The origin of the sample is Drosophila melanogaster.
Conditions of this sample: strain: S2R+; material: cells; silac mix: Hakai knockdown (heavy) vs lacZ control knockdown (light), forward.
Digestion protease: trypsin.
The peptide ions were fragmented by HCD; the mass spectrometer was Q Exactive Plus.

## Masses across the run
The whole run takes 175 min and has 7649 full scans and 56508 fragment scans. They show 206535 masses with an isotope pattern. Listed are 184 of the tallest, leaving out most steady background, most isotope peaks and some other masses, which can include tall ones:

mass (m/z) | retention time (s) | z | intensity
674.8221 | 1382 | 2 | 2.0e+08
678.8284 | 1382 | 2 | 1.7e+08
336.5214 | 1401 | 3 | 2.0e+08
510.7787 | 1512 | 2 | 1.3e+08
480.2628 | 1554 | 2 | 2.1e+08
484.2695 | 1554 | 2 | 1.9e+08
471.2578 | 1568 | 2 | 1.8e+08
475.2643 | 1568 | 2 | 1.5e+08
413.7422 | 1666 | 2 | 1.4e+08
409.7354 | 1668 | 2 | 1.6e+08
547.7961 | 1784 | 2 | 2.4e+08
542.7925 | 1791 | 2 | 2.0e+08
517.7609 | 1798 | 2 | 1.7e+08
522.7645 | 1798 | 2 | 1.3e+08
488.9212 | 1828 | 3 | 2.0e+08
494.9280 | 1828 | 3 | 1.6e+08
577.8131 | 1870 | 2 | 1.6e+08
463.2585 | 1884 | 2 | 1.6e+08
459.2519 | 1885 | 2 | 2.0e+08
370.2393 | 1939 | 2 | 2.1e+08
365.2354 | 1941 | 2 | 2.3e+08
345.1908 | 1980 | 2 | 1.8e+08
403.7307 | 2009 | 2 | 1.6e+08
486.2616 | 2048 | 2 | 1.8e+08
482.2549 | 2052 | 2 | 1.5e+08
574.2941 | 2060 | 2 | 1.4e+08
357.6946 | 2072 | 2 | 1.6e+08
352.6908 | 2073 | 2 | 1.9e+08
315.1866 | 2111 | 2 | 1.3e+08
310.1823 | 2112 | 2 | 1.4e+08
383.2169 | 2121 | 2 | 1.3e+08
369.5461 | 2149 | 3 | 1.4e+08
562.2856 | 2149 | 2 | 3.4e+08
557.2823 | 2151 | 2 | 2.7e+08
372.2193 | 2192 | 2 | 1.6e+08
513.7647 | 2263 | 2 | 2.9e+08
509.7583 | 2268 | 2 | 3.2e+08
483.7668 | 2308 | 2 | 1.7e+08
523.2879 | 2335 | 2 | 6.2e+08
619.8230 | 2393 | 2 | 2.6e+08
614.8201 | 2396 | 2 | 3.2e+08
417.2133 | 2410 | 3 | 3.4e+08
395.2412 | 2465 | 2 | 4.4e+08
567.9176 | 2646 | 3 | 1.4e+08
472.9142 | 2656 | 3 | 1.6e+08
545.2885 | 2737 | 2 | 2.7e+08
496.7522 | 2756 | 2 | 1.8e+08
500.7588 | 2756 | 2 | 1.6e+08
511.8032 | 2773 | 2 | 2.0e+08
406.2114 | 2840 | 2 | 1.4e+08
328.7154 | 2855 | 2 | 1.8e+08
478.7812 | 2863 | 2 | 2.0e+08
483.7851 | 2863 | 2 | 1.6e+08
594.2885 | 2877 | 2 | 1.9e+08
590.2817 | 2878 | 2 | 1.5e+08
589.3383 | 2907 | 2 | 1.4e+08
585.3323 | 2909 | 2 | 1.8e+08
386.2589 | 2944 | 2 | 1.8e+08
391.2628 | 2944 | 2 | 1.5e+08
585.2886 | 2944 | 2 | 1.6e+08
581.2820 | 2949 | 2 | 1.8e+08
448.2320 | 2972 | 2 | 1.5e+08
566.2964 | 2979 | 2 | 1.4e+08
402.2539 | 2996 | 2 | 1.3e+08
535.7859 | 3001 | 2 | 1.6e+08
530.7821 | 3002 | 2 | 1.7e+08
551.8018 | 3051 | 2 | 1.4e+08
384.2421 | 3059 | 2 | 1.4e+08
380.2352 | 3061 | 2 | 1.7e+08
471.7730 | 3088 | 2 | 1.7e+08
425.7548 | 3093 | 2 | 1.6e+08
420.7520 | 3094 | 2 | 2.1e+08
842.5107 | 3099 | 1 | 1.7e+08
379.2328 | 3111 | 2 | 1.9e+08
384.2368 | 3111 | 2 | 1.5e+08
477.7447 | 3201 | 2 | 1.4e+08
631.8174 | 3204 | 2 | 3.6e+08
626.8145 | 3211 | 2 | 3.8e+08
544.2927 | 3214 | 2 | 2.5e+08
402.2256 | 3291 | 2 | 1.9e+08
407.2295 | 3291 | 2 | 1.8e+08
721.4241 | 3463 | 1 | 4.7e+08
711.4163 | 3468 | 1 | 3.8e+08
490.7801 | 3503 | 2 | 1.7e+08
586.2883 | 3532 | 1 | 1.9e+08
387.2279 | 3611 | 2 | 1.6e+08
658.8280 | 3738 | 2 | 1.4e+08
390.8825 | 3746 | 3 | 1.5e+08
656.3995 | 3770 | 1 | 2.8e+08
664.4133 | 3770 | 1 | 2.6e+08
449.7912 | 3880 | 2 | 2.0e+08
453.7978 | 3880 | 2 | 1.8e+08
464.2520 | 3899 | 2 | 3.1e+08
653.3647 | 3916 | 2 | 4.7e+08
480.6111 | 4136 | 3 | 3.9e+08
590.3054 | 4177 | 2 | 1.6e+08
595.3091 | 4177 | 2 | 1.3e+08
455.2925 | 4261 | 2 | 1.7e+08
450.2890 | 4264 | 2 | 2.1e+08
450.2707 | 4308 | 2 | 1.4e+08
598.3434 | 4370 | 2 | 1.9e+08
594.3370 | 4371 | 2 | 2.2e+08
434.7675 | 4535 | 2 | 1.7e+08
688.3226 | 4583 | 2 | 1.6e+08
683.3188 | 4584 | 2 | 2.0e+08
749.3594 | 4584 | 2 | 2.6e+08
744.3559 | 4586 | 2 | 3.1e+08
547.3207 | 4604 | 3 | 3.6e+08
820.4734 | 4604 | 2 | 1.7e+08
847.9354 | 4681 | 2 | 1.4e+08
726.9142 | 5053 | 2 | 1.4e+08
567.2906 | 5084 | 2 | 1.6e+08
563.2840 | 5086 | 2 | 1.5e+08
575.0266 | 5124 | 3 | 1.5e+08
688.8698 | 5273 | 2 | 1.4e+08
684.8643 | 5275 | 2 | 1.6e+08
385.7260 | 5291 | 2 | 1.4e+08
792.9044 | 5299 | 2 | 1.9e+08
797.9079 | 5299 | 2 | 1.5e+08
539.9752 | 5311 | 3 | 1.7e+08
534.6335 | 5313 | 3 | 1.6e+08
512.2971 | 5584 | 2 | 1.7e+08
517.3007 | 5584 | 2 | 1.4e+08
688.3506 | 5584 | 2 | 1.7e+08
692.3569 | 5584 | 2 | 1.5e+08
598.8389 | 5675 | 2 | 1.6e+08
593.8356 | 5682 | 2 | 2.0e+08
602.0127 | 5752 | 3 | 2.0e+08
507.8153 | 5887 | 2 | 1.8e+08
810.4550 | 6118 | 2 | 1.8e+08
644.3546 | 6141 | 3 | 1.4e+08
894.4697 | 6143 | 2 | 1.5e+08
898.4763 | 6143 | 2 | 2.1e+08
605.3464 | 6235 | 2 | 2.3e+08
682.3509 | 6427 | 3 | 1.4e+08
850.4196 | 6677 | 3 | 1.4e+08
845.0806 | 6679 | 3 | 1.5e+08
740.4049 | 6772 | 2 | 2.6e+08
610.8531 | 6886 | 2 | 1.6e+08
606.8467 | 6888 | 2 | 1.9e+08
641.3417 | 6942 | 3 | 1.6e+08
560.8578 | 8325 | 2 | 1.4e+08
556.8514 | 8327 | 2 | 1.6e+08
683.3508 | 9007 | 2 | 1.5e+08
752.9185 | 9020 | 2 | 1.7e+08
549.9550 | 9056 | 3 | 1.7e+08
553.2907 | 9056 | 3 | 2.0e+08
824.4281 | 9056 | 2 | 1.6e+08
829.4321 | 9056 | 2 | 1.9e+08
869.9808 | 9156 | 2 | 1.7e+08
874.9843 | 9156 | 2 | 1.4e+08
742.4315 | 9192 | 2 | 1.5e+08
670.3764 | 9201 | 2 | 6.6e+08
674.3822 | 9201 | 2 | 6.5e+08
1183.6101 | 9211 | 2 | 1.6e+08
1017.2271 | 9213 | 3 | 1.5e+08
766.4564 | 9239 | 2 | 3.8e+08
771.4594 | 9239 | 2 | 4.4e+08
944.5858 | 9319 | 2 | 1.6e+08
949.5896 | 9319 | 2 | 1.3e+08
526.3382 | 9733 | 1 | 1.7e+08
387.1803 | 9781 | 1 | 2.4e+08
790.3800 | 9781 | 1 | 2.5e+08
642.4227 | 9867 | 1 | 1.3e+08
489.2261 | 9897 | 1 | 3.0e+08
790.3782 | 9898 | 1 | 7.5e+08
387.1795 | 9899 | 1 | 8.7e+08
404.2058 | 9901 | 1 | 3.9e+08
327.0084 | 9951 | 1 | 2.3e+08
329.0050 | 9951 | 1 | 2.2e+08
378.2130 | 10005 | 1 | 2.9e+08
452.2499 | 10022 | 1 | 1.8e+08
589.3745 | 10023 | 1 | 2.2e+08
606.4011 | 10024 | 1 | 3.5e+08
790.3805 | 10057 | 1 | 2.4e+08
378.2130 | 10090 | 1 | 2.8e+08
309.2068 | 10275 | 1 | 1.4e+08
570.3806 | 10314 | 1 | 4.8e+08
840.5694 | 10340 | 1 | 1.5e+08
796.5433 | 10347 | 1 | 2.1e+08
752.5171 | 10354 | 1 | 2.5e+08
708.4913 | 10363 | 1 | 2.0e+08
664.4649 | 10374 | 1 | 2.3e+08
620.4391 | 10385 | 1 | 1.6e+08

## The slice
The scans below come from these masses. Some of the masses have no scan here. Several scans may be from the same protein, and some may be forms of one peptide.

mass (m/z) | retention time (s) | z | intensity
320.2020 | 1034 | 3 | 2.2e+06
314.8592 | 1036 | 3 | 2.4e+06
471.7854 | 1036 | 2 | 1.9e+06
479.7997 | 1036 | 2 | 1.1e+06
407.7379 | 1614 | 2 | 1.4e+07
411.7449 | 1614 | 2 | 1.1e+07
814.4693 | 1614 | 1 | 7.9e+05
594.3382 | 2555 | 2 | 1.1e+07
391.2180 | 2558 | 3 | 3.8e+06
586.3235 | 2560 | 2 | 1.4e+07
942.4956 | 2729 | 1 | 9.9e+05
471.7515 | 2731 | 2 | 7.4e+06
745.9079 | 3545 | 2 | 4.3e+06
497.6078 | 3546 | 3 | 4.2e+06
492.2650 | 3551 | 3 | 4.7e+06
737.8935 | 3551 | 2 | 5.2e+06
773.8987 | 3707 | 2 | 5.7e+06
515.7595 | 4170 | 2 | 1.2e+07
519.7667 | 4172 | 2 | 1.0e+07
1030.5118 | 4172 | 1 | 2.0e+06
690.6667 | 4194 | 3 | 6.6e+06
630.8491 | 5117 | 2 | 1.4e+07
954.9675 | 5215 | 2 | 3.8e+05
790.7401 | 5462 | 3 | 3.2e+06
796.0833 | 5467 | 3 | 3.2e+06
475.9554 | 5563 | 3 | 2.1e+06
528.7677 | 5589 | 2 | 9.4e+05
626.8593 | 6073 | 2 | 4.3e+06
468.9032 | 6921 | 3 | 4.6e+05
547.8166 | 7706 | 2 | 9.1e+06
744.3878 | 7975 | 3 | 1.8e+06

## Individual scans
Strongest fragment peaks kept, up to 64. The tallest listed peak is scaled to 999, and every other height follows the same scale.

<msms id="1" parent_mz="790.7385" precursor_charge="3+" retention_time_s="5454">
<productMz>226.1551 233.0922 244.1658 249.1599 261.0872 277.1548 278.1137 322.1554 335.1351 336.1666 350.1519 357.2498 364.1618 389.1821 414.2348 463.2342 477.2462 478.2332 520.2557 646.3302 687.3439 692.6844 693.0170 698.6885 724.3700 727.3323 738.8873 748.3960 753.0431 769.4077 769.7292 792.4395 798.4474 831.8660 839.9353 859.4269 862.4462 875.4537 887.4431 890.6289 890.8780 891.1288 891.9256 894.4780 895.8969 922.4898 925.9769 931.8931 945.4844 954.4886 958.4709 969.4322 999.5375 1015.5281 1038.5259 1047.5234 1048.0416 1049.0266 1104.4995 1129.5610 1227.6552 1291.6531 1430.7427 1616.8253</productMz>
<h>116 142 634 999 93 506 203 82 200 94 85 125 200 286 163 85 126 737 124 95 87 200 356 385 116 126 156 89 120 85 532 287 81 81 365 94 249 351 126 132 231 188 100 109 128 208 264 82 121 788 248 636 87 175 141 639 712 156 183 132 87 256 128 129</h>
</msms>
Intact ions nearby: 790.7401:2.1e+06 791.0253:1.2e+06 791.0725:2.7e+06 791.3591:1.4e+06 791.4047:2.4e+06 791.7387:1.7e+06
Shortlist:
- IYWGTATTGKPHVAYFVPM(ox)SK - 99%
Protein: Tyrosine--tRNA ligase (TyrRS, Q9VV60)
Labelled peaks:
478.2332	y4
724.3700	y6
958.4709	y8
1291.6531	y11
646.3302	y11^2+
738.8873	y13^2+
839.9353	y15^2+
875.4537	y16^2+
925.9769	y17^2+
954.4886	y18^2+
1047.5234	y19^2+
698.6885	y19^3+
753.0431	y20^3+
277.1548	b2
463.2342	b3
520.2557	b4
414.2348	y4-CH4SO
894.4780	y8-CH4SO
1227.6552	y11-CH4SO
922.4898	y18-CH4SO^2+
945.4844	y18-H2O^2+
1015.5281	y19-CH4SO^2+
1038.5259	y19-H2O^2+
249.1599	a2
769.4077	parent-CH4SO^3+
226.1551	KP internal
322.1554	YW-CO internal
350.1519	YW internal

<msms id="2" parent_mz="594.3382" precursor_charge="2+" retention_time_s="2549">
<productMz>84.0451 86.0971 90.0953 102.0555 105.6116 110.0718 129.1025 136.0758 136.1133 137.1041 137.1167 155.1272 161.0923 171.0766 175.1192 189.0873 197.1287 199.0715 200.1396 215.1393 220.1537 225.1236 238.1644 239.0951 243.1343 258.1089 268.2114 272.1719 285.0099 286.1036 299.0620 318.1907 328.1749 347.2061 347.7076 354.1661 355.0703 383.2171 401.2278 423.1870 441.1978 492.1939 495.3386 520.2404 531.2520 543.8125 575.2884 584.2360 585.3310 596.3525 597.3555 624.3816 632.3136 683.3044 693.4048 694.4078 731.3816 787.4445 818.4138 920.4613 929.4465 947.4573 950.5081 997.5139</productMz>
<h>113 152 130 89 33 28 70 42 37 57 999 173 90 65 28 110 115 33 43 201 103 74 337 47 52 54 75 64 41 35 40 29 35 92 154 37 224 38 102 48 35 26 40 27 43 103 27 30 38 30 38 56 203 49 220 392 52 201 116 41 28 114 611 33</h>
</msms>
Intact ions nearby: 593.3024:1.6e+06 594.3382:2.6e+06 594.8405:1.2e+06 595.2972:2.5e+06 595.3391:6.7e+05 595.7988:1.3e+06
Shortlist:
- TK(+8)YYEQVIK(+8) - 99%
Protein: Tyrosine--tRNA ligase (TyrRS, Q9VV60)
Labelled peaks:
155.1272	y1
268.2114	y2
495.3386	y4
624.3816	y5
787.4445	y6
950.5081	y7
543.8125	y8^2+
238.1644	b2
401.2278	b3
920.4613	b7
137.1167	y1-H2O
220.1537	b2-H2O
383.2171	b3-H2O
585.3310	parent-H2O^2+
520.2404	YEQV internal
584.2360	YYEQ internal
84.0451	immonium E-H2O
86.0971	immonium L/I
102.0555	immonium E
136.0758	immonium Y

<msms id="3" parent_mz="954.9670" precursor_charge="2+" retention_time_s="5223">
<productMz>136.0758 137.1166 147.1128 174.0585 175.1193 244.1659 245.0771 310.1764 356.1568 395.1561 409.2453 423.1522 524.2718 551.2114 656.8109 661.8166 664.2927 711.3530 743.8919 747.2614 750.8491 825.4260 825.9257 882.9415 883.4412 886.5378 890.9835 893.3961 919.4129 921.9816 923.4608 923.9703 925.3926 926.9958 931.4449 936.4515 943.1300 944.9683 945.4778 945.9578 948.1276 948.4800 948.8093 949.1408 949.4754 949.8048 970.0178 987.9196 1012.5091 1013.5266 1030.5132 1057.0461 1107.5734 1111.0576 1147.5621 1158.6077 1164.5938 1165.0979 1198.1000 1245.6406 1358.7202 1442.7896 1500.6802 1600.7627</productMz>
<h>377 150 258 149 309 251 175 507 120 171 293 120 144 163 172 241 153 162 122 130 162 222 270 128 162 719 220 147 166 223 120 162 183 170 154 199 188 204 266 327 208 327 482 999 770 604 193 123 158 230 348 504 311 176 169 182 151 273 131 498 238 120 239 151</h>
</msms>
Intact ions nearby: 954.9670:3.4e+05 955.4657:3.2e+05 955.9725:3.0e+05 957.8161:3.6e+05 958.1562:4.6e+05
Shortlist:
- GSDYQLSKEYTLDVYK - 99%
Protein: Tyrosine--tRNA ligase (TyrRS, Q9VV60)
Labelled peaks:
147.1128	y1
310.1764	y2
409.2453	y3
524.2718	y4
1030.5132	y8
1158.6077	y9
1245.6406	y10
1358.7202	y11
743.8919	y12^2+
825.4260	y13^2+
882.9415	y14^2+
423.1522	b4
551.2114	b5
664.2927	b6
1500.6802	b13
750.8491	b13^2+
1012.5091	y8-H2O
395.1561	a4
945.9578	parent-H2O^2+
136.0758	immonium Y
825.9257	y13^2+ M+1
883.4412	y14^2+ M+1

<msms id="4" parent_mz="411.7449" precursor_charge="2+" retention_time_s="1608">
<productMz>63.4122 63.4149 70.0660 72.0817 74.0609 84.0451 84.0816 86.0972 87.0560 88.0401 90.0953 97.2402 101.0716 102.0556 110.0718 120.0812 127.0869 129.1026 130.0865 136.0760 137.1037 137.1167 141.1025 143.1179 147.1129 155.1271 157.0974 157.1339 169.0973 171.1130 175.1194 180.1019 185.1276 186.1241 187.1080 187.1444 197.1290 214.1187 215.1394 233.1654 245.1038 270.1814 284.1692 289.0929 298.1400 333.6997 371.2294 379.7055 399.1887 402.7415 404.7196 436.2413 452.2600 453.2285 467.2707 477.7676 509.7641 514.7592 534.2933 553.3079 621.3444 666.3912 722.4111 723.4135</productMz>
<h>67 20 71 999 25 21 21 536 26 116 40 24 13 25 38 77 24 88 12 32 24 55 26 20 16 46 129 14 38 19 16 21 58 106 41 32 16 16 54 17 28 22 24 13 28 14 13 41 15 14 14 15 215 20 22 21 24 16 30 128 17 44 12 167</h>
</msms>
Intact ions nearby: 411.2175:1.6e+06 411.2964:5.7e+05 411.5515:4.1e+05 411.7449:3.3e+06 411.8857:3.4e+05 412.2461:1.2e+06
Shortlist:
- VGITPAEK(+8) - 99%
Protein: Tyrosine--tRNA ligase (TyrRS, Q9VV60)
Labelled peaks:
155.1271	y1
284.1692	y2
452.2600	y4
553.3079	y5
666.3912	y6
333.6997	y6^2+
723.4135	y7
157.0974	b2
270.1814	b3
371.2294	b4
137.1167	y1-H2O
129.1026	a2
402.7415	parent-H2O^2+
141.1025	PA-CO internal
143.1179	GI-CO internal
169.0973	PA internal
171.1130	GI internal
187.1444	IT-CO internal
197.1290	IT-H2O internal
215.1394	IT internal
298.1400	PAE internal
399.1887	TPAE internal
70.0660	immonium P
72.0817	immonium V
74.0609	immonium T
84.0451	immonium E-H2O
86.0972	immonium L/I
102.0556	immonium E

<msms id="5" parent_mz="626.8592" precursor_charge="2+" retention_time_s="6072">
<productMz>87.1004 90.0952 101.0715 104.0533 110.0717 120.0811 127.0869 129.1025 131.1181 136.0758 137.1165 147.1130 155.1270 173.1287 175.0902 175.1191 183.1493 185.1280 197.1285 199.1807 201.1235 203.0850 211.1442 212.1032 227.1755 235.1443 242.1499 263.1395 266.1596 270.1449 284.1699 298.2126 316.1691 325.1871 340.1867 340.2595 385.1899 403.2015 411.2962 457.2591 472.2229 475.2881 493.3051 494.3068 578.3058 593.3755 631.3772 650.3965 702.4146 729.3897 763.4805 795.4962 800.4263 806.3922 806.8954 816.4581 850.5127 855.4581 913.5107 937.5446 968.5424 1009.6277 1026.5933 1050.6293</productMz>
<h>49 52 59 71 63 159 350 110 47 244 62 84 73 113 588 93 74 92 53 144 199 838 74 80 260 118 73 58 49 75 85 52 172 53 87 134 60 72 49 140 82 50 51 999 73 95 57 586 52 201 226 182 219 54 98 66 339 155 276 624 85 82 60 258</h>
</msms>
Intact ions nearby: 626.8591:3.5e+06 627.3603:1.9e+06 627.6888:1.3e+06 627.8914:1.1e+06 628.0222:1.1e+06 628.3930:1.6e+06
Shortlist:
- AMLSSIGVPLEK(+8) - 99%
Protein: Tyrosine--tRNA ligase (TyrRS, Q9VV60)
Labelled peaks:
155.1270	y1
284.1699	y2
494.3068	y4
593.3755	y5
650.3965	y6
763.4805	y7
850.5127	y8
937.5446	y9
1050.6293	y10
203.0850	b2
316.1691	b3
403.2015	b4
137.1165	y1-H2O
266.1596	y2-H2O
385.1899	b4-H2O
472.2229	b5-H2O
175.0902	a2
173.1287	LS-CO internal
183.1493	PL-CO internal
197.1285	VP internal
201.1235	LS internal
211.1442	PL internal
340.1867	PLE internal
104.0533	immonium M

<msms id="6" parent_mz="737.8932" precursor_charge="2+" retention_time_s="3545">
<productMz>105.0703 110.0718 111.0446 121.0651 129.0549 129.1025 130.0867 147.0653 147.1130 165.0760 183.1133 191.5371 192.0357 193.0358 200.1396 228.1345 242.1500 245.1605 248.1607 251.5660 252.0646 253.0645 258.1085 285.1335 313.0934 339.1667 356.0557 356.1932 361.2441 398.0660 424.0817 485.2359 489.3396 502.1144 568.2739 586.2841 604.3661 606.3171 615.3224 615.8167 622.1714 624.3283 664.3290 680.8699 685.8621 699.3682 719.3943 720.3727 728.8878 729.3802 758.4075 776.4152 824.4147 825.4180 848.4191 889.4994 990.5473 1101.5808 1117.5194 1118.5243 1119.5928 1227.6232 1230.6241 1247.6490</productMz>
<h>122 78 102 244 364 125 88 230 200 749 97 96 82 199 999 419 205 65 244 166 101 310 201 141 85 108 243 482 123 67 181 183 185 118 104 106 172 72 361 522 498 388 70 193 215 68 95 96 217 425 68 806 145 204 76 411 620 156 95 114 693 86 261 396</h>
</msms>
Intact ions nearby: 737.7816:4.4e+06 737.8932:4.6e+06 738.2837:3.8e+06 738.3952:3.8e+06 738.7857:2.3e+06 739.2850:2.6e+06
Shortlist:
- NLQETLGDDKLTK - 99%
Protein: Tyrosine--tRNA ligase (TyrRS, Q9VV60)
Labelled peaks:
147.1130	y1
248.1607	y2
361.2441	y3
489.3396	y4
604.3661	y5
719.3943	y6
776.4152	y7
889.4994	y8
990.5473	y9
1119.5928	y10
1247.6490	y11
624.3283	y11^2+
680.8699	y12^2+
228.1345	b2
356.1932	b3
485.2359	b4
586.2841	b5
699.3682	b6
1227.6232	b11
129.1025	y1-H2O
130.0867	y1-NH3
758.4075	y7-H2O
1101.5808	y10-H2O
1230.6241	y11-NH3
615.3224	y11-H2O^2+
615.8167	y11-NH3^2+
339.1667	b3-NH3
568.2739	b5-H2O
200.1396	a2
728.8878	parent-H2O^2+
729.3802	parent-NH3^2+
242.1500	LQ internal
258.1085	QE internal

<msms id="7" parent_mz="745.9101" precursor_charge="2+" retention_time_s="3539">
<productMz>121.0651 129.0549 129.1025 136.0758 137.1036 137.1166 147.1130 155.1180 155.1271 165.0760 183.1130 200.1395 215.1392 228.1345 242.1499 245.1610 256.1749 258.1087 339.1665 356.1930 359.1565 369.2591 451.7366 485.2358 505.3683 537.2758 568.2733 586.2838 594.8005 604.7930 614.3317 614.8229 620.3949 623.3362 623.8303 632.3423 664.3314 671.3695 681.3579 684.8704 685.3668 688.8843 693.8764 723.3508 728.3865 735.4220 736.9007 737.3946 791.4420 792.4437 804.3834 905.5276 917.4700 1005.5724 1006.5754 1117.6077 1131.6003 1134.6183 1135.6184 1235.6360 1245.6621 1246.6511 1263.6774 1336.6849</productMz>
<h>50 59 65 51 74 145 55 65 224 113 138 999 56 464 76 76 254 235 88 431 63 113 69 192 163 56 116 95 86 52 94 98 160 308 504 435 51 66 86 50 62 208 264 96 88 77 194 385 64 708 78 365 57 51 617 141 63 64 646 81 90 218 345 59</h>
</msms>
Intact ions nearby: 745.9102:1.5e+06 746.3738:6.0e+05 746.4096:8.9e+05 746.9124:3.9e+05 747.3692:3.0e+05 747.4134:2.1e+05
Compared with scan 6, this peptide measures about 16.03 Da heavier. Shared peaks include that scan's b2, b3, b4 and b5. Shifted by that mass: scan 6's y4 to 505.3683, y5 to 620.3949, y6 to 735.4220, y7 to 792.4437, y8 to 905.5276.
Shortlist:
- NLQETLGDDK(+8)LTK(+8) - 99%
Protein: Tyrosine--tRNA ligase (TyrRS, Q9VV60)
Labelled peaks:
155.1271	y1
256.1749	y2
369.2591	y3
505.3683	y4
620.3949	y5
735.4220	y6
792.4437	y7
905.5276	y8
1006.5754	y9
1135.6184	y10
1263.6774	y11
632.3423	y11^2+
688.8843	y12^2+
228.1345	b2
356.1930	b3
485.2358	b4
586.2838	b5
1235.6360	b11
1336.6849	b12
137.1166	y1-H2O
1117.6077	y10-H2O
1245.6621	y11-H2O
1246.6511	y11-NH3
623.3362	y11-H2O^2+
623.8303	y11-NH3^2+
339.1665	b3-NH3
568.2733	b5-H2O
681.3579	b6-H2O
200.1395	a2
736.9007	parent-H2O^2+
737.3946	parent-NH3^2+
215.1392	TL internal
242.1499	LQ internal
258.1087	QE internal
359.1565	QET internal

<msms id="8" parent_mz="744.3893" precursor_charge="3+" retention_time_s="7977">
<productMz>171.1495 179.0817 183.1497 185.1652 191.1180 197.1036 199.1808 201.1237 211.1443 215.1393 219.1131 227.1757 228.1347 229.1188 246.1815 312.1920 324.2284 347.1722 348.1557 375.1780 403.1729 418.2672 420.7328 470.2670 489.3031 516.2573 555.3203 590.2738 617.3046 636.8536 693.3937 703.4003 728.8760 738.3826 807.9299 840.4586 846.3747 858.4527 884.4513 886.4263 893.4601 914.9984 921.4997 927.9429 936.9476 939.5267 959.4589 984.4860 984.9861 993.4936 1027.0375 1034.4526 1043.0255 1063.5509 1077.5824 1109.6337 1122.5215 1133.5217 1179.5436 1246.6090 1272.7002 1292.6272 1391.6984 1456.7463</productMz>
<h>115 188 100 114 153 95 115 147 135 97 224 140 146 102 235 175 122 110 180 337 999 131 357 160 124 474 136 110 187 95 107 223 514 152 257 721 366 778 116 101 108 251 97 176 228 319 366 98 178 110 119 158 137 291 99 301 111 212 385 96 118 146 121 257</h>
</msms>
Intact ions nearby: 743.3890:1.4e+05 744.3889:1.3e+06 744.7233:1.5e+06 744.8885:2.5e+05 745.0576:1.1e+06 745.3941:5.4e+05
Shortlist: unknown

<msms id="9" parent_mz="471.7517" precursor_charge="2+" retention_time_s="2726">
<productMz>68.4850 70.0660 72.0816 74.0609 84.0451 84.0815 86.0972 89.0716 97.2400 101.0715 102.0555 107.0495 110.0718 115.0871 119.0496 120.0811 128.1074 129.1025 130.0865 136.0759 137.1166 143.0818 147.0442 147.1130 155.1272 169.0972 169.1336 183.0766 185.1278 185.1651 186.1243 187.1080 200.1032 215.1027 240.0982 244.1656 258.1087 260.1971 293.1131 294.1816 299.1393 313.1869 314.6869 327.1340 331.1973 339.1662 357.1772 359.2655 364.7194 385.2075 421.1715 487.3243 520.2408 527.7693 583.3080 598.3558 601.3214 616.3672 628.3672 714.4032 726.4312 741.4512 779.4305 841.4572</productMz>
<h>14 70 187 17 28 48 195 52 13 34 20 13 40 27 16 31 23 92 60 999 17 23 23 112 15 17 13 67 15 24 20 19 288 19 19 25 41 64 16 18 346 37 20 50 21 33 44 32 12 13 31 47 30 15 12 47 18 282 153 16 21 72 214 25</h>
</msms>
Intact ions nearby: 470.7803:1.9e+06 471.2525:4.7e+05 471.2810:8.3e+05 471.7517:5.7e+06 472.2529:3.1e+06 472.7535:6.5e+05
Shortlist:
- YYEQVIK - 99%
Protein: Tyrosine--tRNA ligase (TyrRS, Q9VV60)
Labelled peaks:
147.1130	y1
260.1971	y2
359.2655	y3
487.3243	y4
244.1656	y4^2+
616.3672	y5
779.4305	y6
327.1340	b2
129.1025	y1-H2O
130.0865	y1-NH3
598.3558	y5-H2O
299.1393	a2
240.0982	EQ-H2O internal
258.1087	EQ internal
293.1131	YE internal
339.1662	EQV-H2O internal
357.1772	EQV internal
421.1715	YEQ internal
520.2408	YEQV internal
72.0816	immonium V
84.0451	immonium E-H2O
84.0815	immonium K-NH3
86.0972	immonium L/I
101.0715	immonium Q
102.0555	immonium E
136.0759	immonium Y

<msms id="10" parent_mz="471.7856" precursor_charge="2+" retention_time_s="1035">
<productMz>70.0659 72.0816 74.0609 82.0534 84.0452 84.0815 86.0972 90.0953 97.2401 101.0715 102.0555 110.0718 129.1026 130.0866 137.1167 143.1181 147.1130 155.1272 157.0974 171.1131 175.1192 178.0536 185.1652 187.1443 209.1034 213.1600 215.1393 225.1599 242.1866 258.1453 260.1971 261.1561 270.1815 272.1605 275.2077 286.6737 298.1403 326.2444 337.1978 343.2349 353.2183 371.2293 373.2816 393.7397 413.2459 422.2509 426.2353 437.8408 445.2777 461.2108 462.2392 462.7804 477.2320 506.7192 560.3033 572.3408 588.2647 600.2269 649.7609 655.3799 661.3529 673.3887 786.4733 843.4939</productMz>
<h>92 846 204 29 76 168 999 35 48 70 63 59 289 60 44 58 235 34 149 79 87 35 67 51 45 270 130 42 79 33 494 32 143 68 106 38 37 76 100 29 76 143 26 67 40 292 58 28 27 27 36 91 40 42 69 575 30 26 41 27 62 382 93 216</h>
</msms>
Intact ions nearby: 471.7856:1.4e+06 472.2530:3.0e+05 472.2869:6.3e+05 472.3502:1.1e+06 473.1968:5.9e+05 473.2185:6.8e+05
Compared with scan 4, the neutral mass is about 120.08 Da heavier. The peaks in common include scan 4's b2, b3 and b4. Moved by the same mass, divided by the ion's charge: that scan's y1 to 275.2077 (y2 here), y4 to 572.3408 (y5 here), y5 to 673.3887 (y6 here), y6 to 786.4733 (y7 here), y6^2+ to 393.7397 (y7^2+ here).
Shortlist:
- VGITPAEKK - 99%
Protein: Tyrosine--tRNA ligase (TyrRS, Q9VV60)
Labelled peaks:
147.1130	y1
275.2077	y2
572.3408	y5
286.6737	y5^2+
673.3887	y6
337.1978	y6^2+
786.4733	y7
393.7397	y7^2+
843.4939	y8
422.2509	y8^2+
157.0974	b2
270.1815	b3
371.2293	b4
130.0866	y1-NH3
655.3799	y6-H2O
413.2459	y8-H2O^2+
353.2183	b4-H2O
129.1026	a2
242.1866	a3
343.2349	a4
462.7804	parent-H2O^2+
143.1181	GI-CO internal
171.1131	GI internal
187.1443	IT-CO internal
215.1393	IT internal
258.1453	EK internal
272.1605	GIT internal
298.1403	PAE internal
426.2353	PAEK internal
70.0659	immonium P
72.0816	immonium V
74.0609	immonium T
84.0452	immonium E-H2O
84.0815	immonium K-NH3
86.0972	immonium L/I
102.0555	immonium E

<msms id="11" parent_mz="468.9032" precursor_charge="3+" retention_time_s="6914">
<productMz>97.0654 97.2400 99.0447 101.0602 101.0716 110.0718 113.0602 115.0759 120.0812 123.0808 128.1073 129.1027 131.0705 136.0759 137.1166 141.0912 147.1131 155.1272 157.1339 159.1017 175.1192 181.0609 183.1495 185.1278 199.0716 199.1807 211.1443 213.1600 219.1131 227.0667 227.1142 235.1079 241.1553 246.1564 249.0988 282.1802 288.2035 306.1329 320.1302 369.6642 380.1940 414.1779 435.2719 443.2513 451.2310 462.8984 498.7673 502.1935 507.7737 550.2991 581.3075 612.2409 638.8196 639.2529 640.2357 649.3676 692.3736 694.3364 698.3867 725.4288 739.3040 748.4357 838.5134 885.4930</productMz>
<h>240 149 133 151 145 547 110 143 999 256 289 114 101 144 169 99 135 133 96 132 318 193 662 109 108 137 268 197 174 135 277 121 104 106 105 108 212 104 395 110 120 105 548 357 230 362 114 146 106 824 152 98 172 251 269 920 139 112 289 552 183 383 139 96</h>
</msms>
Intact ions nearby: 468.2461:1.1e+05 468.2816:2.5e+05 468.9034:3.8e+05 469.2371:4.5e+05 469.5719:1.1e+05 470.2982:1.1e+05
Shortlist:
- QDFEHVVDFLR - 99%
Protein: Threonylcarbamoyladenosine tRNA methylthiotransferase (CG6550, Q7K4W1)
Labelled peaks:
175.1192	y1
288.2035	y2
435.2719	y3
550.2991	y4
649.3676	y5
748.4357	y6
885.4930	y7
443.2513	y7^2+
507.7737	y8^2+
581.3075	y9^2+
638.8196	y10^2+
498.7673	y8-H2O^2+
227.0667	b2-NH3
502.1935	b4-H2O
639.2529	b5-H2O
640.2357	b5-NH3
320.1302	b5-H2O^2+
739.3040	b6-NH3
369.6642	b6-H2O^2+
101.0716	a1
462.8984	parent-H2O^3+
414.1779	FEH internal
451.2310	HVVD internal
110.0718	immonium H
120.0812	immonium F

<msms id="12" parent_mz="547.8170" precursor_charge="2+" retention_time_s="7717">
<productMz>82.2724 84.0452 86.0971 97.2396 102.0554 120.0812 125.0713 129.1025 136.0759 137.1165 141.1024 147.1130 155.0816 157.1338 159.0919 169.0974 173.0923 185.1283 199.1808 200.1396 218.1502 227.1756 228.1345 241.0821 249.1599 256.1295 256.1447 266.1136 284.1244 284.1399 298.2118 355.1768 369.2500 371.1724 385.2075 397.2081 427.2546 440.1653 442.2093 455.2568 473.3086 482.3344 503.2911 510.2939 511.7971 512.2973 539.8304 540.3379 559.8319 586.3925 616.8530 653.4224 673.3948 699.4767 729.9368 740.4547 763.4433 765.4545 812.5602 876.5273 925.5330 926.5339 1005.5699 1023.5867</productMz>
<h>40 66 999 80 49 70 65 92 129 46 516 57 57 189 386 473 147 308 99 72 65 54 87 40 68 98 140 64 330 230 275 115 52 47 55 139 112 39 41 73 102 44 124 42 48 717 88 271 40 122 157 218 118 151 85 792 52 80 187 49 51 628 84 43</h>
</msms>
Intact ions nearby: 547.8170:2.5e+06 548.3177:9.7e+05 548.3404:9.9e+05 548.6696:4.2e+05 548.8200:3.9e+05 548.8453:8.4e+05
Shortlist:
- APWSLLELR(+10) - 99%
Protein: Tyrosine--tRNA ligase (TyrRS, Q9VV60)
Labelled peaks:
185.1283	y1
298.2118	y2
427.2546	y3
540.3379	y4
653.4224	y5
740.4547	y6
926.5339	y7
1023.5867	y8
512.2973	y8^2+
169.0974	b2
355.1768	b3
442.2093	b4
455.2568	y7-NH3^2+
1005.5699	y8-H2O
503.2911	y8-H2O^2+
141.1024	a2
199.1808	LL-CO internal
227.1756	LL internal
256.1447	PW-CO internal
284.1399	PW internal
371.1724	PWS internal
84.0452	immonium E-H2O
86.0971	immonium L/I
102.0554	immonium E
159.0919	immonium W

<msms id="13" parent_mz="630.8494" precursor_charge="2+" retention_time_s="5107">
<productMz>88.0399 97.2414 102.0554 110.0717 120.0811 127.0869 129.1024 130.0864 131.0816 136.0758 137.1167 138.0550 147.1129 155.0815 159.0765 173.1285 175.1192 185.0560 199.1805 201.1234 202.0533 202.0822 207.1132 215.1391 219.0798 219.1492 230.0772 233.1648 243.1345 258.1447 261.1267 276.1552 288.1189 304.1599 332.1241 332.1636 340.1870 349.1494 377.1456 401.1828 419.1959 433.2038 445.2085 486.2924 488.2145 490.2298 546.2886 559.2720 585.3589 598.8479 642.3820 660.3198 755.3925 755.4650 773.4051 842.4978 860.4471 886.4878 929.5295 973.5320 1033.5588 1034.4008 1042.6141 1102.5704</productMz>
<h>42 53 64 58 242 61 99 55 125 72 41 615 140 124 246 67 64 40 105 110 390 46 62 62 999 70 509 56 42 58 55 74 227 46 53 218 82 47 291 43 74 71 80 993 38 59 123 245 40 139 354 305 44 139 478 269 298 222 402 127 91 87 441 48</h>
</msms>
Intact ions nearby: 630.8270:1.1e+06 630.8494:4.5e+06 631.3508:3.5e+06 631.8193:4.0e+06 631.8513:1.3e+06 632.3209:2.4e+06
Shortlist:
- AM(ox)LSSIGVPLEK - 99%
Protein: Tyrosine--tRNA ligase (TyrRS, Q9VV60)
Labelled peaks:
147.1129	y1
276.1552	y2
486.2924	y4
585.3589	y5
642.3820	y6
755.4650	y7
842.4978	y8
929.5295	y9
1042.6141	y10
219.0798	b2
332.1636	b3
419.1959	b4
129.1024	y1-H2O
130.0864	y1-NH3
258.1447	y2-H2O
155.0815	b2-CH4SO
401.1828	b4-H2O
488.2145	b5-H2O
598.8479	parent-CH4SO^2+
340.1870	PLE internal
102.0554	immonium E
Likely interfering peptide: DNFLLTPEGEK (2+), giving b2 230.0772, b3 377.1456, b4 490.2298, y5 559.2720, y6 660.3198, y7 773.4051, y8 886.4878, y9 1033.5588

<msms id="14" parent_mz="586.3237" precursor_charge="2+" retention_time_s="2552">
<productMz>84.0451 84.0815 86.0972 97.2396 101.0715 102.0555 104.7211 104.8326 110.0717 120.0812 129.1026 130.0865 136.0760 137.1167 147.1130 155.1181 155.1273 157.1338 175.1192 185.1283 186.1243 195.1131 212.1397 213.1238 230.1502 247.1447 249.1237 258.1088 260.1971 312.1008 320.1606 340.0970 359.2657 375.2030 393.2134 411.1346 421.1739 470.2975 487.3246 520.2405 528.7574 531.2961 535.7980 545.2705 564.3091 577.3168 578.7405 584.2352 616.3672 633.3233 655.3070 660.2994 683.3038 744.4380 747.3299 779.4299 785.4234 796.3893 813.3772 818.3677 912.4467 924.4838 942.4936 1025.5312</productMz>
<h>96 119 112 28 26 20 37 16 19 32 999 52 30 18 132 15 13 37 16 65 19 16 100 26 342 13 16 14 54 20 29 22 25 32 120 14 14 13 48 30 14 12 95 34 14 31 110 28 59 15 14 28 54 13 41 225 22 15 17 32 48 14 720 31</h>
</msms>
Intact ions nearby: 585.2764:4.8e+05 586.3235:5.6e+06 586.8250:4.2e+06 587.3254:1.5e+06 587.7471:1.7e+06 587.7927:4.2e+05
Against scan 9, the neutral mass is about 229.14 Da heavier. The peaks in common include scan 9's y1, y2, y3, y4, y5 and y6.
Shortlist:
- TKYYEQVIK - 99%
Protein: Tyrosine--tRNA ligase (TyrRS, Q9VV60)
Labelled peaks:
147.1130	y1
260.1971	y2
359.2657	y3
487.3246	y4
616.3672	y5
779.4299	y6
942.4936	y7
535.7980	y8^2+
230.1502	b2
393.2134	b3
813.3772	b6
912.4467	b7
1025.5312	b8
129.1026	y1-H2O
130.0865	y1-NH3
470.2975	y4-NH3
924.4838	y7-H2O
212.1397	b2-H2O
213.1238	b2-NH3
375.2030	b3-H2O
577.3168	parent-H2O^2+
258.1088	EQ internal
421.1739	YEQ internal
520.2405	YEQV internal
584.2352	YYEQ internal
84.0451	immonium E-H2O
84.0815	immonium K-NH3
86.0972	immonium L/I
101.0715	immonium Q
102.0555	immonium E
136.0760	immonium Y

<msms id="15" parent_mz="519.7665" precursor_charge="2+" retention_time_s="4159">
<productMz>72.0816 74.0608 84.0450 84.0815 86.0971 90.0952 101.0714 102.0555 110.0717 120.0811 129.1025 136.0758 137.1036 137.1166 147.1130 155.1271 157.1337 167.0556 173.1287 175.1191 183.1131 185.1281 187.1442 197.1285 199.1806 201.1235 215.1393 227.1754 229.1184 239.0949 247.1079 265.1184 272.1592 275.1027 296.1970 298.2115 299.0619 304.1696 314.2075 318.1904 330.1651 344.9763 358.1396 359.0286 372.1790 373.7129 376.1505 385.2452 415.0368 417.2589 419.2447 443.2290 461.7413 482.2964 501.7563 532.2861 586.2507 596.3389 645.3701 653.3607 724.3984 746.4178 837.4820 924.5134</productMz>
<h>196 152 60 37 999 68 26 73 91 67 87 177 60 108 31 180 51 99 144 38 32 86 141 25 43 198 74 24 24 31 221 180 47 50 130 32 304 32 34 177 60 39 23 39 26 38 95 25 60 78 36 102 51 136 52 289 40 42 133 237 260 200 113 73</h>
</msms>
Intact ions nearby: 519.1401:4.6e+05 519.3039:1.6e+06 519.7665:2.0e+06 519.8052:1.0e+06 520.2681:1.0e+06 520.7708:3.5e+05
Shortlist:
- EYTLDVYK(+8) - 99%
Protein: Tyrosine--tRNA ligase (TyrRS, Q9VV60)
Labelled peaks:
155.1271	y1
318.1904	y2
417.2589	y3
532.2861	y4
645.3701	y5
746.4178	y6
373.7129	y6^2+
137.1166	y1-H2O
275.1027	b2-H2O
376.1505	b3-H2O
102.0555	a1
265.1184	a2
187.1442	TL-CO internal
197.1285	TL-H2O internal
201.1235	LD-CO internal
215.1393	TL internal
229.1184	LD internal
330.1651	TLD internal
72.0816	immonium V
74.0608	immonium T
84.0450	immonium E-H2O
86.0971	immonium L/I
136.0758	immonium Y

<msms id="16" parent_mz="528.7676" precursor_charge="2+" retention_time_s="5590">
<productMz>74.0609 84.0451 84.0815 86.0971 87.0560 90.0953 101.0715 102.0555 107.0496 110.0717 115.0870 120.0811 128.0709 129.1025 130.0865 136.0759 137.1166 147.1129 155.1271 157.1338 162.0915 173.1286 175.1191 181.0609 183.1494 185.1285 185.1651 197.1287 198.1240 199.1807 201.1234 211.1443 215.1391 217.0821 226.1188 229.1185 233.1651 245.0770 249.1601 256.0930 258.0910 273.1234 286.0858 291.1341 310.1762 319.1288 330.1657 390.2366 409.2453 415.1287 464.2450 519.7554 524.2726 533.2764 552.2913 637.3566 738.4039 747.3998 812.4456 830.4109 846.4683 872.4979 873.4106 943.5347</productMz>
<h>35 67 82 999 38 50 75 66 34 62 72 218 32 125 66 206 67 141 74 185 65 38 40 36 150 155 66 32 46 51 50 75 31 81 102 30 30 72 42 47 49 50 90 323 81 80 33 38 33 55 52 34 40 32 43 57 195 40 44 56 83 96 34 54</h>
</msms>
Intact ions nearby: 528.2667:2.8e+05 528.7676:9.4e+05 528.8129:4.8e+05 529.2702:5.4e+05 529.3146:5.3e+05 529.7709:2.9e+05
Relative to scan 3, this peptide measures about 852.40 Da lighter. Recurring here: that scan's y1, y2, y3 and y4.
Shortlist:
- (+26)-EYTLDVYK - 80%
Protein: Tyrosine--tRNA ligase (TyrRS, Q9VV60), if the peptide is right
Labelled peaks:
147.1129	y1
310.1762	y2
409.2453	y3
524.2726	y4
637.3566	y5
738.4039	y6
319.1288	b2
129.1025	y1-H2O
130.0865	y1-NH3
128.0709	a1
291.1341	a2
197.1287	TL-H2O internal
201.1234	LD-CO internal
215.1391	TL internal
229.1185	LD internal
330.1657	TLD internal
74.0609	immonium T
84.0451	immonium E-H2O
84.0815	immonium K-NH3
86.0971	immonium L/I
102.0555	immonium E
136.0759	immonium Y

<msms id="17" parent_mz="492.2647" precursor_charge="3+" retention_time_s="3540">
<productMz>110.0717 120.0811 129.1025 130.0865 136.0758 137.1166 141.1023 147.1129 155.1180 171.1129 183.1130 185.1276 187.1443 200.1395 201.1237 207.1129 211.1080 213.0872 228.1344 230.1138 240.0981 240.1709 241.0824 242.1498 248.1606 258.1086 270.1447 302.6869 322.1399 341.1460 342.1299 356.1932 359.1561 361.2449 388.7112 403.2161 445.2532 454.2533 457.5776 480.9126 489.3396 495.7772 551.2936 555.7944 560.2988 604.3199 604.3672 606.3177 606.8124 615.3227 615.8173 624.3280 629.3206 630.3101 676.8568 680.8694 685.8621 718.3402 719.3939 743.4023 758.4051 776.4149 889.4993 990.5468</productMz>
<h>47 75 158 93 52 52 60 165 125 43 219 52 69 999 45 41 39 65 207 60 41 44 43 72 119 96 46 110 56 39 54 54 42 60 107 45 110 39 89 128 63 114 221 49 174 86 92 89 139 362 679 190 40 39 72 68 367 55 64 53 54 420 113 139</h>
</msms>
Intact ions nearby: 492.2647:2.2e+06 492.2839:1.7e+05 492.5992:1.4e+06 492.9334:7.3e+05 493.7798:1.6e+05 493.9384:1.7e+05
Same neutral mass as scan 6, in a different charge state and at about the same time. Shared peaks include scan 6's y4, y5, y6, y7, y8, y9, y11^2+ and y12^2+.
Shortlist:
- NLQETLGDDKLTK - 99%
Protein: Tyrosine--tRNA ligase (TyrRS, Q9VV60)
Labelled peaks:
147.1129	y1
248.1606	y2
361.2449	y3
489.3396	y4
604.3672	y5
302.6869	y5^2+
719.3939	y6
776.4149	y7
388.7112	y7^2+
889.4993	y8
445.2532	y8^2+
990.5468	y9
495.7772	y9^2+
560.2988	y10^2+
624.3280	y11^2+
680.8694	y12^2+
228.1344	b2
356.1932	b3
129.1025	y1-H2O
130.0865	y1-NH3
758.4051	y7-H2O
551.2936	y10-H2O^2+
615.3227	y11-H2O^2+
615.8173	y11-NH3^2+
211.1080	b2-NH3
200.1395	a2
171.1129	LG internal
230.1138	QE-CO internal
240.0981	QE-H2O internal
242.1498	LQ internal
258.1086	QE internal
341.1460	QET-H2O internal
359.1561	QET internal

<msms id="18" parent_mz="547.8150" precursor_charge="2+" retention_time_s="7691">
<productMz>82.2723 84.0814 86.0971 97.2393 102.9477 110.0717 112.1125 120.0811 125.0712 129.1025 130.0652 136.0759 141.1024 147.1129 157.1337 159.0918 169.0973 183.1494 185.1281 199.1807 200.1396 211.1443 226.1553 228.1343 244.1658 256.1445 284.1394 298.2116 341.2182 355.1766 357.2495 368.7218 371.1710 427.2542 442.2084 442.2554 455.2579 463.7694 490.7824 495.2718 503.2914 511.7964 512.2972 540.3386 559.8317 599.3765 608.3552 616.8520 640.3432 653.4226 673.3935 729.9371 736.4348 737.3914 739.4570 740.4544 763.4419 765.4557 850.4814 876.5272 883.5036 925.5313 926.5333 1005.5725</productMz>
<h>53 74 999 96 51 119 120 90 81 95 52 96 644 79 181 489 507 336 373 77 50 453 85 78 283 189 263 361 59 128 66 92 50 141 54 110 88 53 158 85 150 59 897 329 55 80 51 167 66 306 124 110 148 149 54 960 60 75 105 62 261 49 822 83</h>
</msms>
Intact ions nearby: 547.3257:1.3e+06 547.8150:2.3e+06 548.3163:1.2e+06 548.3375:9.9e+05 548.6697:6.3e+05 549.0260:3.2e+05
The same precursor as scan 12 and at about the same time. Recurring here: scan 12's y1, y2, y3, y4, y5, y6, y7 and y8^2+.
Shortlist:
- APWSLLELR(+10) - 99%
Protein: Tyrosine--tRNA ligase (TyrRS, Q9VV60)
Labelled peaks:
185.1281	y1
298.2116	y2
427.2542	y3
540.3386	y4
653.4226	y5
740.4544	y6
926.5333	y7
463.7694	y7^2+
512.2972	y8^2+
169.0973	b2
355.1766	b3
442.2084	b4
455.2579	y7-NH3^2+
1005.5725	y8-H2O
503.2914	y8-H2O^2+
141.1024	a2
256.1445	PW-CO internal
284.1394	PW internal
371.1710	PWS internal
86.0971	immonium L/I
159.0918	immonium W

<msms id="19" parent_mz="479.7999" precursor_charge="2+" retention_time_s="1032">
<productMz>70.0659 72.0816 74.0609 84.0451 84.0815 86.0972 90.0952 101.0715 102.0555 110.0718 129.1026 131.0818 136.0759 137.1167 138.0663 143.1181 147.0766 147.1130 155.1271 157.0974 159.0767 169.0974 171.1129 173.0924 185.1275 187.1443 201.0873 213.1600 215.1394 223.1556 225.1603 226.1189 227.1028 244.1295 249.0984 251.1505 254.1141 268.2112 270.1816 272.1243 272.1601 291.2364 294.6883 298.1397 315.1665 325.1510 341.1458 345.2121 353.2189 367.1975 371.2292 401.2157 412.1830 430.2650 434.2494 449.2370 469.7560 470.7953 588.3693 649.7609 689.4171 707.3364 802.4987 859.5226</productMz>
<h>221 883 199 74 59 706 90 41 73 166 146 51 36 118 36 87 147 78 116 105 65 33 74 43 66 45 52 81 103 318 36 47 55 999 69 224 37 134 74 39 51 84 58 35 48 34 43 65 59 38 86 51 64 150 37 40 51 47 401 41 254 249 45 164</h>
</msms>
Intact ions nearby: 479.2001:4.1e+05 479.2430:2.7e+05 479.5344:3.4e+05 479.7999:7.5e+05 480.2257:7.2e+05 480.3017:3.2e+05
Relative to scan 10, this peptide measures about 16.03 Da heavier. The peaks in common include that scan's b2, b3 and b4. Moved by the same mass, divided by the ion's charge: that scan's y2 to 291.2364, y5 to 588.3693, y5^2+ to 294.6883, y6 to 689.4171, y6^2+ to 345.2121.
Shortlist:
- VGITPAEK(+8)K(+8) - 99%
Protein: Tyrosine--tRNA ligase (TyrRS, Q9VV60)
Labelled peaks:
155.1271	y1
291.2364	y2
588.3693	y5
294.6883	y5^2+
689.4171	y6
345.2121	y6^2+
802.4987	y7
859.5226	y8
430.2650	y8^2+
157.0974	b2
270.1816	b3
371.2292	b4
137.1167	y1-H2O
353.2189	b4-H2O
129.1026	a2
470.7953	parent-H2O^2+
143.1181	GI-CO internal
169.0974	PA internal
171.1129	GI internal
173.0924	AE-CO internal
187.1443	IT-CO internal
201.0873	AE internal
215.1394	IT internal
272.1601	GIT internal
298.1397	PAE internal
434.2494	PAEK(+8) internal
70.0659	immonium P
72.0816	immonium V
74.0609	immonium T
84.0451	immonium E-H2O
86.0972	immonium L/I
102.0555	immonium E

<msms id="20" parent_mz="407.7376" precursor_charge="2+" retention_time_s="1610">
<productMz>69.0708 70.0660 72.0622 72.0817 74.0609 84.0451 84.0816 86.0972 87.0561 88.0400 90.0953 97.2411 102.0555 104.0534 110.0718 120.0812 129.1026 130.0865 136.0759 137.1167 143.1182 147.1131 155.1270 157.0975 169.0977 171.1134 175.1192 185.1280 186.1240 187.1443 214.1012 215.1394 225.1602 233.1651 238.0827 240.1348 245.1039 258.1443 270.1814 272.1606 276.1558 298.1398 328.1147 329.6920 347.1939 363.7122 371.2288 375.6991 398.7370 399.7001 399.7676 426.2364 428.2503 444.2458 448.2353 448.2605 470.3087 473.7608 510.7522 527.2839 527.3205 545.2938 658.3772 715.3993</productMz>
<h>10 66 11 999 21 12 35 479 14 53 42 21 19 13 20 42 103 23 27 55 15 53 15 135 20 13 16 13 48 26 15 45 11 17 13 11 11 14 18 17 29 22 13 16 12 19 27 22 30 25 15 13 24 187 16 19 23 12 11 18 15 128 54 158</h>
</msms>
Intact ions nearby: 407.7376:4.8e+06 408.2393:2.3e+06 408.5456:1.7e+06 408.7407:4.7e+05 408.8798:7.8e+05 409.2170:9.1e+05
Against scan 4, the neutral mass is about 8.01 Da lighter. Shared peaks include scan 4's b2, b3 and b4. Moved by the same mass: scan 4's y1 to 147.1131, y2 to 276.1558, y4 to 444.2458, y5 to 545.2938, y6 to 658.3772.
Shortlist:
- VGITPAEK - 99%
Protein: Tyrosine--tRNA ligase (TyrRS, Q9VV60)
Labelled peaks:
147.1131	y1
276.1558	y2
347.1939	y3
444.2458	y4
545.2938	y5
658.3772	y6
329.6920	y6^2+
715.3993	y7
157.0975	b2
270.1814	b3
371.2288	b4
130.0865	y1-NH3
258.1443	y2-H2O
426.2364	y4-H2O
527.2839	y5-H2O
129.1026	a2
143.1182	GI-CO internal
169.0977	PA internal
171.1134	GI internal
187.1443	IT-CO internal
215.1394	IT internal
272.1606	GIT internal
298.1398	PAE internal
70.0660	immonium P
72.0817	immonium V
74.0609	immonium T
84.0451	immonium E-H2O
84.0816	immonium K-NH3
86.0972	immonium L/I
102.0555	immonium E

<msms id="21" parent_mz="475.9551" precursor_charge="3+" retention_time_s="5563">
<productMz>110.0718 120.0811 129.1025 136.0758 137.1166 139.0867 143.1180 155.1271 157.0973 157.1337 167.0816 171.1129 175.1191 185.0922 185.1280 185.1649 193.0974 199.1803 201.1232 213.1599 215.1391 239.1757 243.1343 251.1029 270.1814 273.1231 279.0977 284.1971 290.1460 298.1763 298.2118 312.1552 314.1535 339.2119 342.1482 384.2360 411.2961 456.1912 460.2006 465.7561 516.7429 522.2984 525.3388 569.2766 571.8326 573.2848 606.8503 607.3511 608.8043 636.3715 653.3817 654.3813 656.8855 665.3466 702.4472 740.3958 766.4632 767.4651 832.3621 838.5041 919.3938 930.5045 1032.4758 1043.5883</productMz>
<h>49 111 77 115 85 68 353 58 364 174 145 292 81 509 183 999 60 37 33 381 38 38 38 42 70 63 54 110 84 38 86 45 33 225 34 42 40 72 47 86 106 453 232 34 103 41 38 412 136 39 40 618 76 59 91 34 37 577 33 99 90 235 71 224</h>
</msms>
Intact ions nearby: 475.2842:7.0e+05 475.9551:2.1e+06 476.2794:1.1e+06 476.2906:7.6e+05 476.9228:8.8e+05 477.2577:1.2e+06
Shortlist:
- IVAVLLENDVRGK - 60%
Protein: Ankyrin (Ank, Q24241), if the peptide is right
Labelled peaks:
930.5045	y8
465.7561	y8^2+
1043.5883	y9
522.2984	y9^2+
571.8326	y10^2+
607.3511	y11^2+
656.8855	y12^2+
213.1599	b2
284.1971	b3
129.1025	y1-H2O
185.1649	a2
270.1814	VAV internal

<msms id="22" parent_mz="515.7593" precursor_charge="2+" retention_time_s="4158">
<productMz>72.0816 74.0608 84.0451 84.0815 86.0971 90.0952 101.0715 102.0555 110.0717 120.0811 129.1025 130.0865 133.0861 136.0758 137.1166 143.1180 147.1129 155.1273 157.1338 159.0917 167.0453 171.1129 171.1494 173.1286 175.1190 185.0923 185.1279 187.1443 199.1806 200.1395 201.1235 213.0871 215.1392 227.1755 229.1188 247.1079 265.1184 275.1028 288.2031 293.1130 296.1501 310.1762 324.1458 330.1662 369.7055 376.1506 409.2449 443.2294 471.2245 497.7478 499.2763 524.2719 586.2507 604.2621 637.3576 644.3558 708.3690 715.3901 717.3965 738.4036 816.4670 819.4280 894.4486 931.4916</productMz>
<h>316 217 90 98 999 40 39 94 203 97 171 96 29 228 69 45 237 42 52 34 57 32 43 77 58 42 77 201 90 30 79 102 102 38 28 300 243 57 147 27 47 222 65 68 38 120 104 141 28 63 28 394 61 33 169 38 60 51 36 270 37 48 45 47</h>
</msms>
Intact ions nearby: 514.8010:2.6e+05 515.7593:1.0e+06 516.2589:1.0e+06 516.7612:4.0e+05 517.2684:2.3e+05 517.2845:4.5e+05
Compared with scan 15, this peptide measures about 8.01 Da lighter. Moved by the same mass: scan 15's y1 to 147.1129, y2 to 310.1762, y3 to 409.2449, y4 to 524.2719, y5 to 637.3576.
Shortlist:
- EYTLDVYK - 99%
Protein: Tyrosine--tRNA ligase (TyrRS, Q9VV60)
Labelled peaks:
147.1129	y1
310.1762	y2
409.2449	y3
524.2719	y4
637.3576	y5
738.4036	y6
369.7055	y6^2+
293.1130	b2
129.1025	y1-H2O
130.0865	y1-NH3
275.1028	b2-H2O
376.1506	b3-H2O
604.2621	b5-H2O
102.0555	a1
265.1184	a2
187.1443	TL-CO internal
201.1235	LD-CO internal
215.1392	TL internal
229.1188	LD internal
330.1662	TLD internal
72.0816	immonium V
74.0608	immonium T
84.0451	immonium E-H2O
84.0815	immonium K-NH3
86.0971	immonium L/I
136.0758	immonium Y

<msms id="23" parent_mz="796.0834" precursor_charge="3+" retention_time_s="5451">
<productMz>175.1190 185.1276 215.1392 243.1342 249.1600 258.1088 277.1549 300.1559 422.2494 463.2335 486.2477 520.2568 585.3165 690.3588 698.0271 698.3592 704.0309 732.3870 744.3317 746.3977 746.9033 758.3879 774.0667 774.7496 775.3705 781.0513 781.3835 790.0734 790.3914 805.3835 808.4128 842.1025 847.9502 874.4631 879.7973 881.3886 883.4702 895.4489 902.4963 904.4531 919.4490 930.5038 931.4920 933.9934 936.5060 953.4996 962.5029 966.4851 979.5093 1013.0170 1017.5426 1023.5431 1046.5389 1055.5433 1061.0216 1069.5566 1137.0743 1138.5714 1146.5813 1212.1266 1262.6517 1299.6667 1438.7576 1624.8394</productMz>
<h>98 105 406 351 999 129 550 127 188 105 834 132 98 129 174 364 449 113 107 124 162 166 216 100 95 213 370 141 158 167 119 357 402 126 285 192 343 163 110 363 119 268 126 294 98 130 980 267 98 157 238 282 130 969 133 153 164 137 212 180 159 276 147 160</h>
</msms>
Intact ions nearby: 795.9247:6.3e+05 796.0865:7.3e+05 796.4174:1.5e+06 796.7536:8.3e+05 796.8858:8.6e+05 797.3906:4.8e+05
Compared with scan 1, this peptide measures about 16.03 Da heavier. Recurring here: scan 1's b2, b3 and b4. Shifted by that mass, divided by the ion's charge: scan 1's y13^2+ to 746.9033, y15^2+ to 847.9502, y16^2+ to 883.4702, y17^2+ to 933.9934, y18^2+ to 962.5029.
Shortlist:
- IYWGTATTGK(+8)PHVAYFVPM(ox)SK(+8) - 99%
Protein: Tyrosine--tRNA ligase (TyrRS, Q9VV60)
Labelled peaks:
486.2477	y4
585.3165	y5
732.3870	y6
895.4489	y7
966.4851	y8
1299.6667	y11
746.9033	y13^2+
847.9502	y15^2+
883.4702	y16^2+
933.9934	y17^2+
962.5029	y18^2+
1055.5433	y19^2+
704.0309	y19^3+
1137.0743	y20^2+
758.3879	y20^3+
277.1549	b2
463.2335	b3
520.2568	b4
746.3977	b14^2+
422.2494	y4-CH4SO
874.4631	y16-H2O^2+
930.5038	y18-CH4SO^2+
953.4996	y18-H2O^2+
1023.5431	y19-CH4SO^2+
1046.5389	y19-H2O^2+
1069.5566	b10-H2O
249.1600	a2
774.7496	parent-CH4SO^3+
790.0734	parent-H2O^3+

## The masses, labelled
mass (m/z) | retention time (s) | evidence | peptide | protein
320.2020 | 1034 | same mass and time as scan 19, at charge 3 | VGITPAEK(+8)K(+8) | TyrRS
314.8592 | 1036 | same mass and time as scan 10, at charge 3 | VGITPAEKK | TyrRS
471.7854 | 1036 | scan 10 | VGITPAEKK | TyrRS
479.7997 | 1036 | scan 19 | VGITPAEK(+8)K(+8) | TyrRS
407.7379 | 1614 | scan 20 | VGITPAEK | TyrRS
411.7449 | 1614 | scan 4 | VGITPAEK(+8) | TyrRS
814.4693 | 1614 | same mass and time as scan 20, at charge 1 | VGITPAEK | TyrRS
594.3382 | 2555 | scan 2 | TK(+8)YYEQVIK(+8) | TyrRS
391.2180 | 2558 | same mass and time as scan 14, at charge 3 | TKYYEQVIK | TyrRS
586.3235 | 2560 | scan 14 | TKYYEQVIK | TyrRS
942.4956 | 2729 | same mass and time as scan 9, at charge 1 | YYEQVIK | TyrRS
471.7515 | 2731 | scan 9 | YYEQVIK | TyrRS
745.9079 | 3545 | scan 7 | NLQETLGDDK(+8)LTK(+8) | TyrRS
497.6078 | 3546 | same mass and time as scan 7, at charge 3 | NLQETLGDDK(+8)LTK(+8) | TyrRS
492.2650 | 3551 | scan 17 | NLQETLGDDKLTK | TyrRS
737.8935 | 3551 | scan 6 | NLQETLGDDKLTK | TyrRS
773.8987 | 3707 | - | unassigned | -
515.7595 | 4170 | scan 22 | EYTLDVYK | TyrRS
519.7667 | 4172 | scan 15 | EYTLDVYK(+8) | TyrRS
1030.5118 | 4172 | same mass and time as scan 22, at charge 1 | EYTLDVYK | TyrRS
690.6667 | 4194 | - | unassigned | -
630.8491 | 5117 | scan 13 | AM(ox)LSSIGVPLEK | TyrRS
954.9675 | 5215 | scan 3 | GSDYQLSKEYTLDVYK | TyrRS
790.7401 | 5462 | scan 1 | IYWGTATTGKPHVAYFVPM(ox)SK | TyrRS
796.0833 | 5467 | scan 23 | IYWGTATTGK(+8)PHVAYFVPM(ox)SK(+8) | TyrRS
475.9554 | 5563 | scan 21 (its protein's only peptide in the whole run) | IVAVLLENDVRGK (uncertain) | Ank, if the peptide is right (rests on one peptide)
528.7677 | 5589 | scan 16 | (+26)-EYTLDVYK (uncertain) | TyrRS, if the peptide is right
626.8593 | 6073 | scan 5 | AMLSSIGVPLEK(+8) | TyrRS
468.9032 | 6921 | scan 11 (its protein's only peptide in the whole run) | QDFEHVVDFLR | CG6550 (rests on one peptide)
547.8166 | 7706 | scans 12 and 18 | APWSLLELR(+10) | TyrRS
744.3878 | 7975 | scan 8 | unassigned | -

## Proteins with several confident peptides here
- Scans 1, 2, 3, 4, 5, 6, 7, 9, 10, 12, 13, 14, 15, 17, 18, 19, 20, 22 and 23: 10 peptides of Tyrosine--tRNA ligase (TyrRS, Q9VV60). These scans cover residues 2-10, 16-28, 37-57, 84-113 and 119-134 of its 525 residues. Scan 16 may belong here too.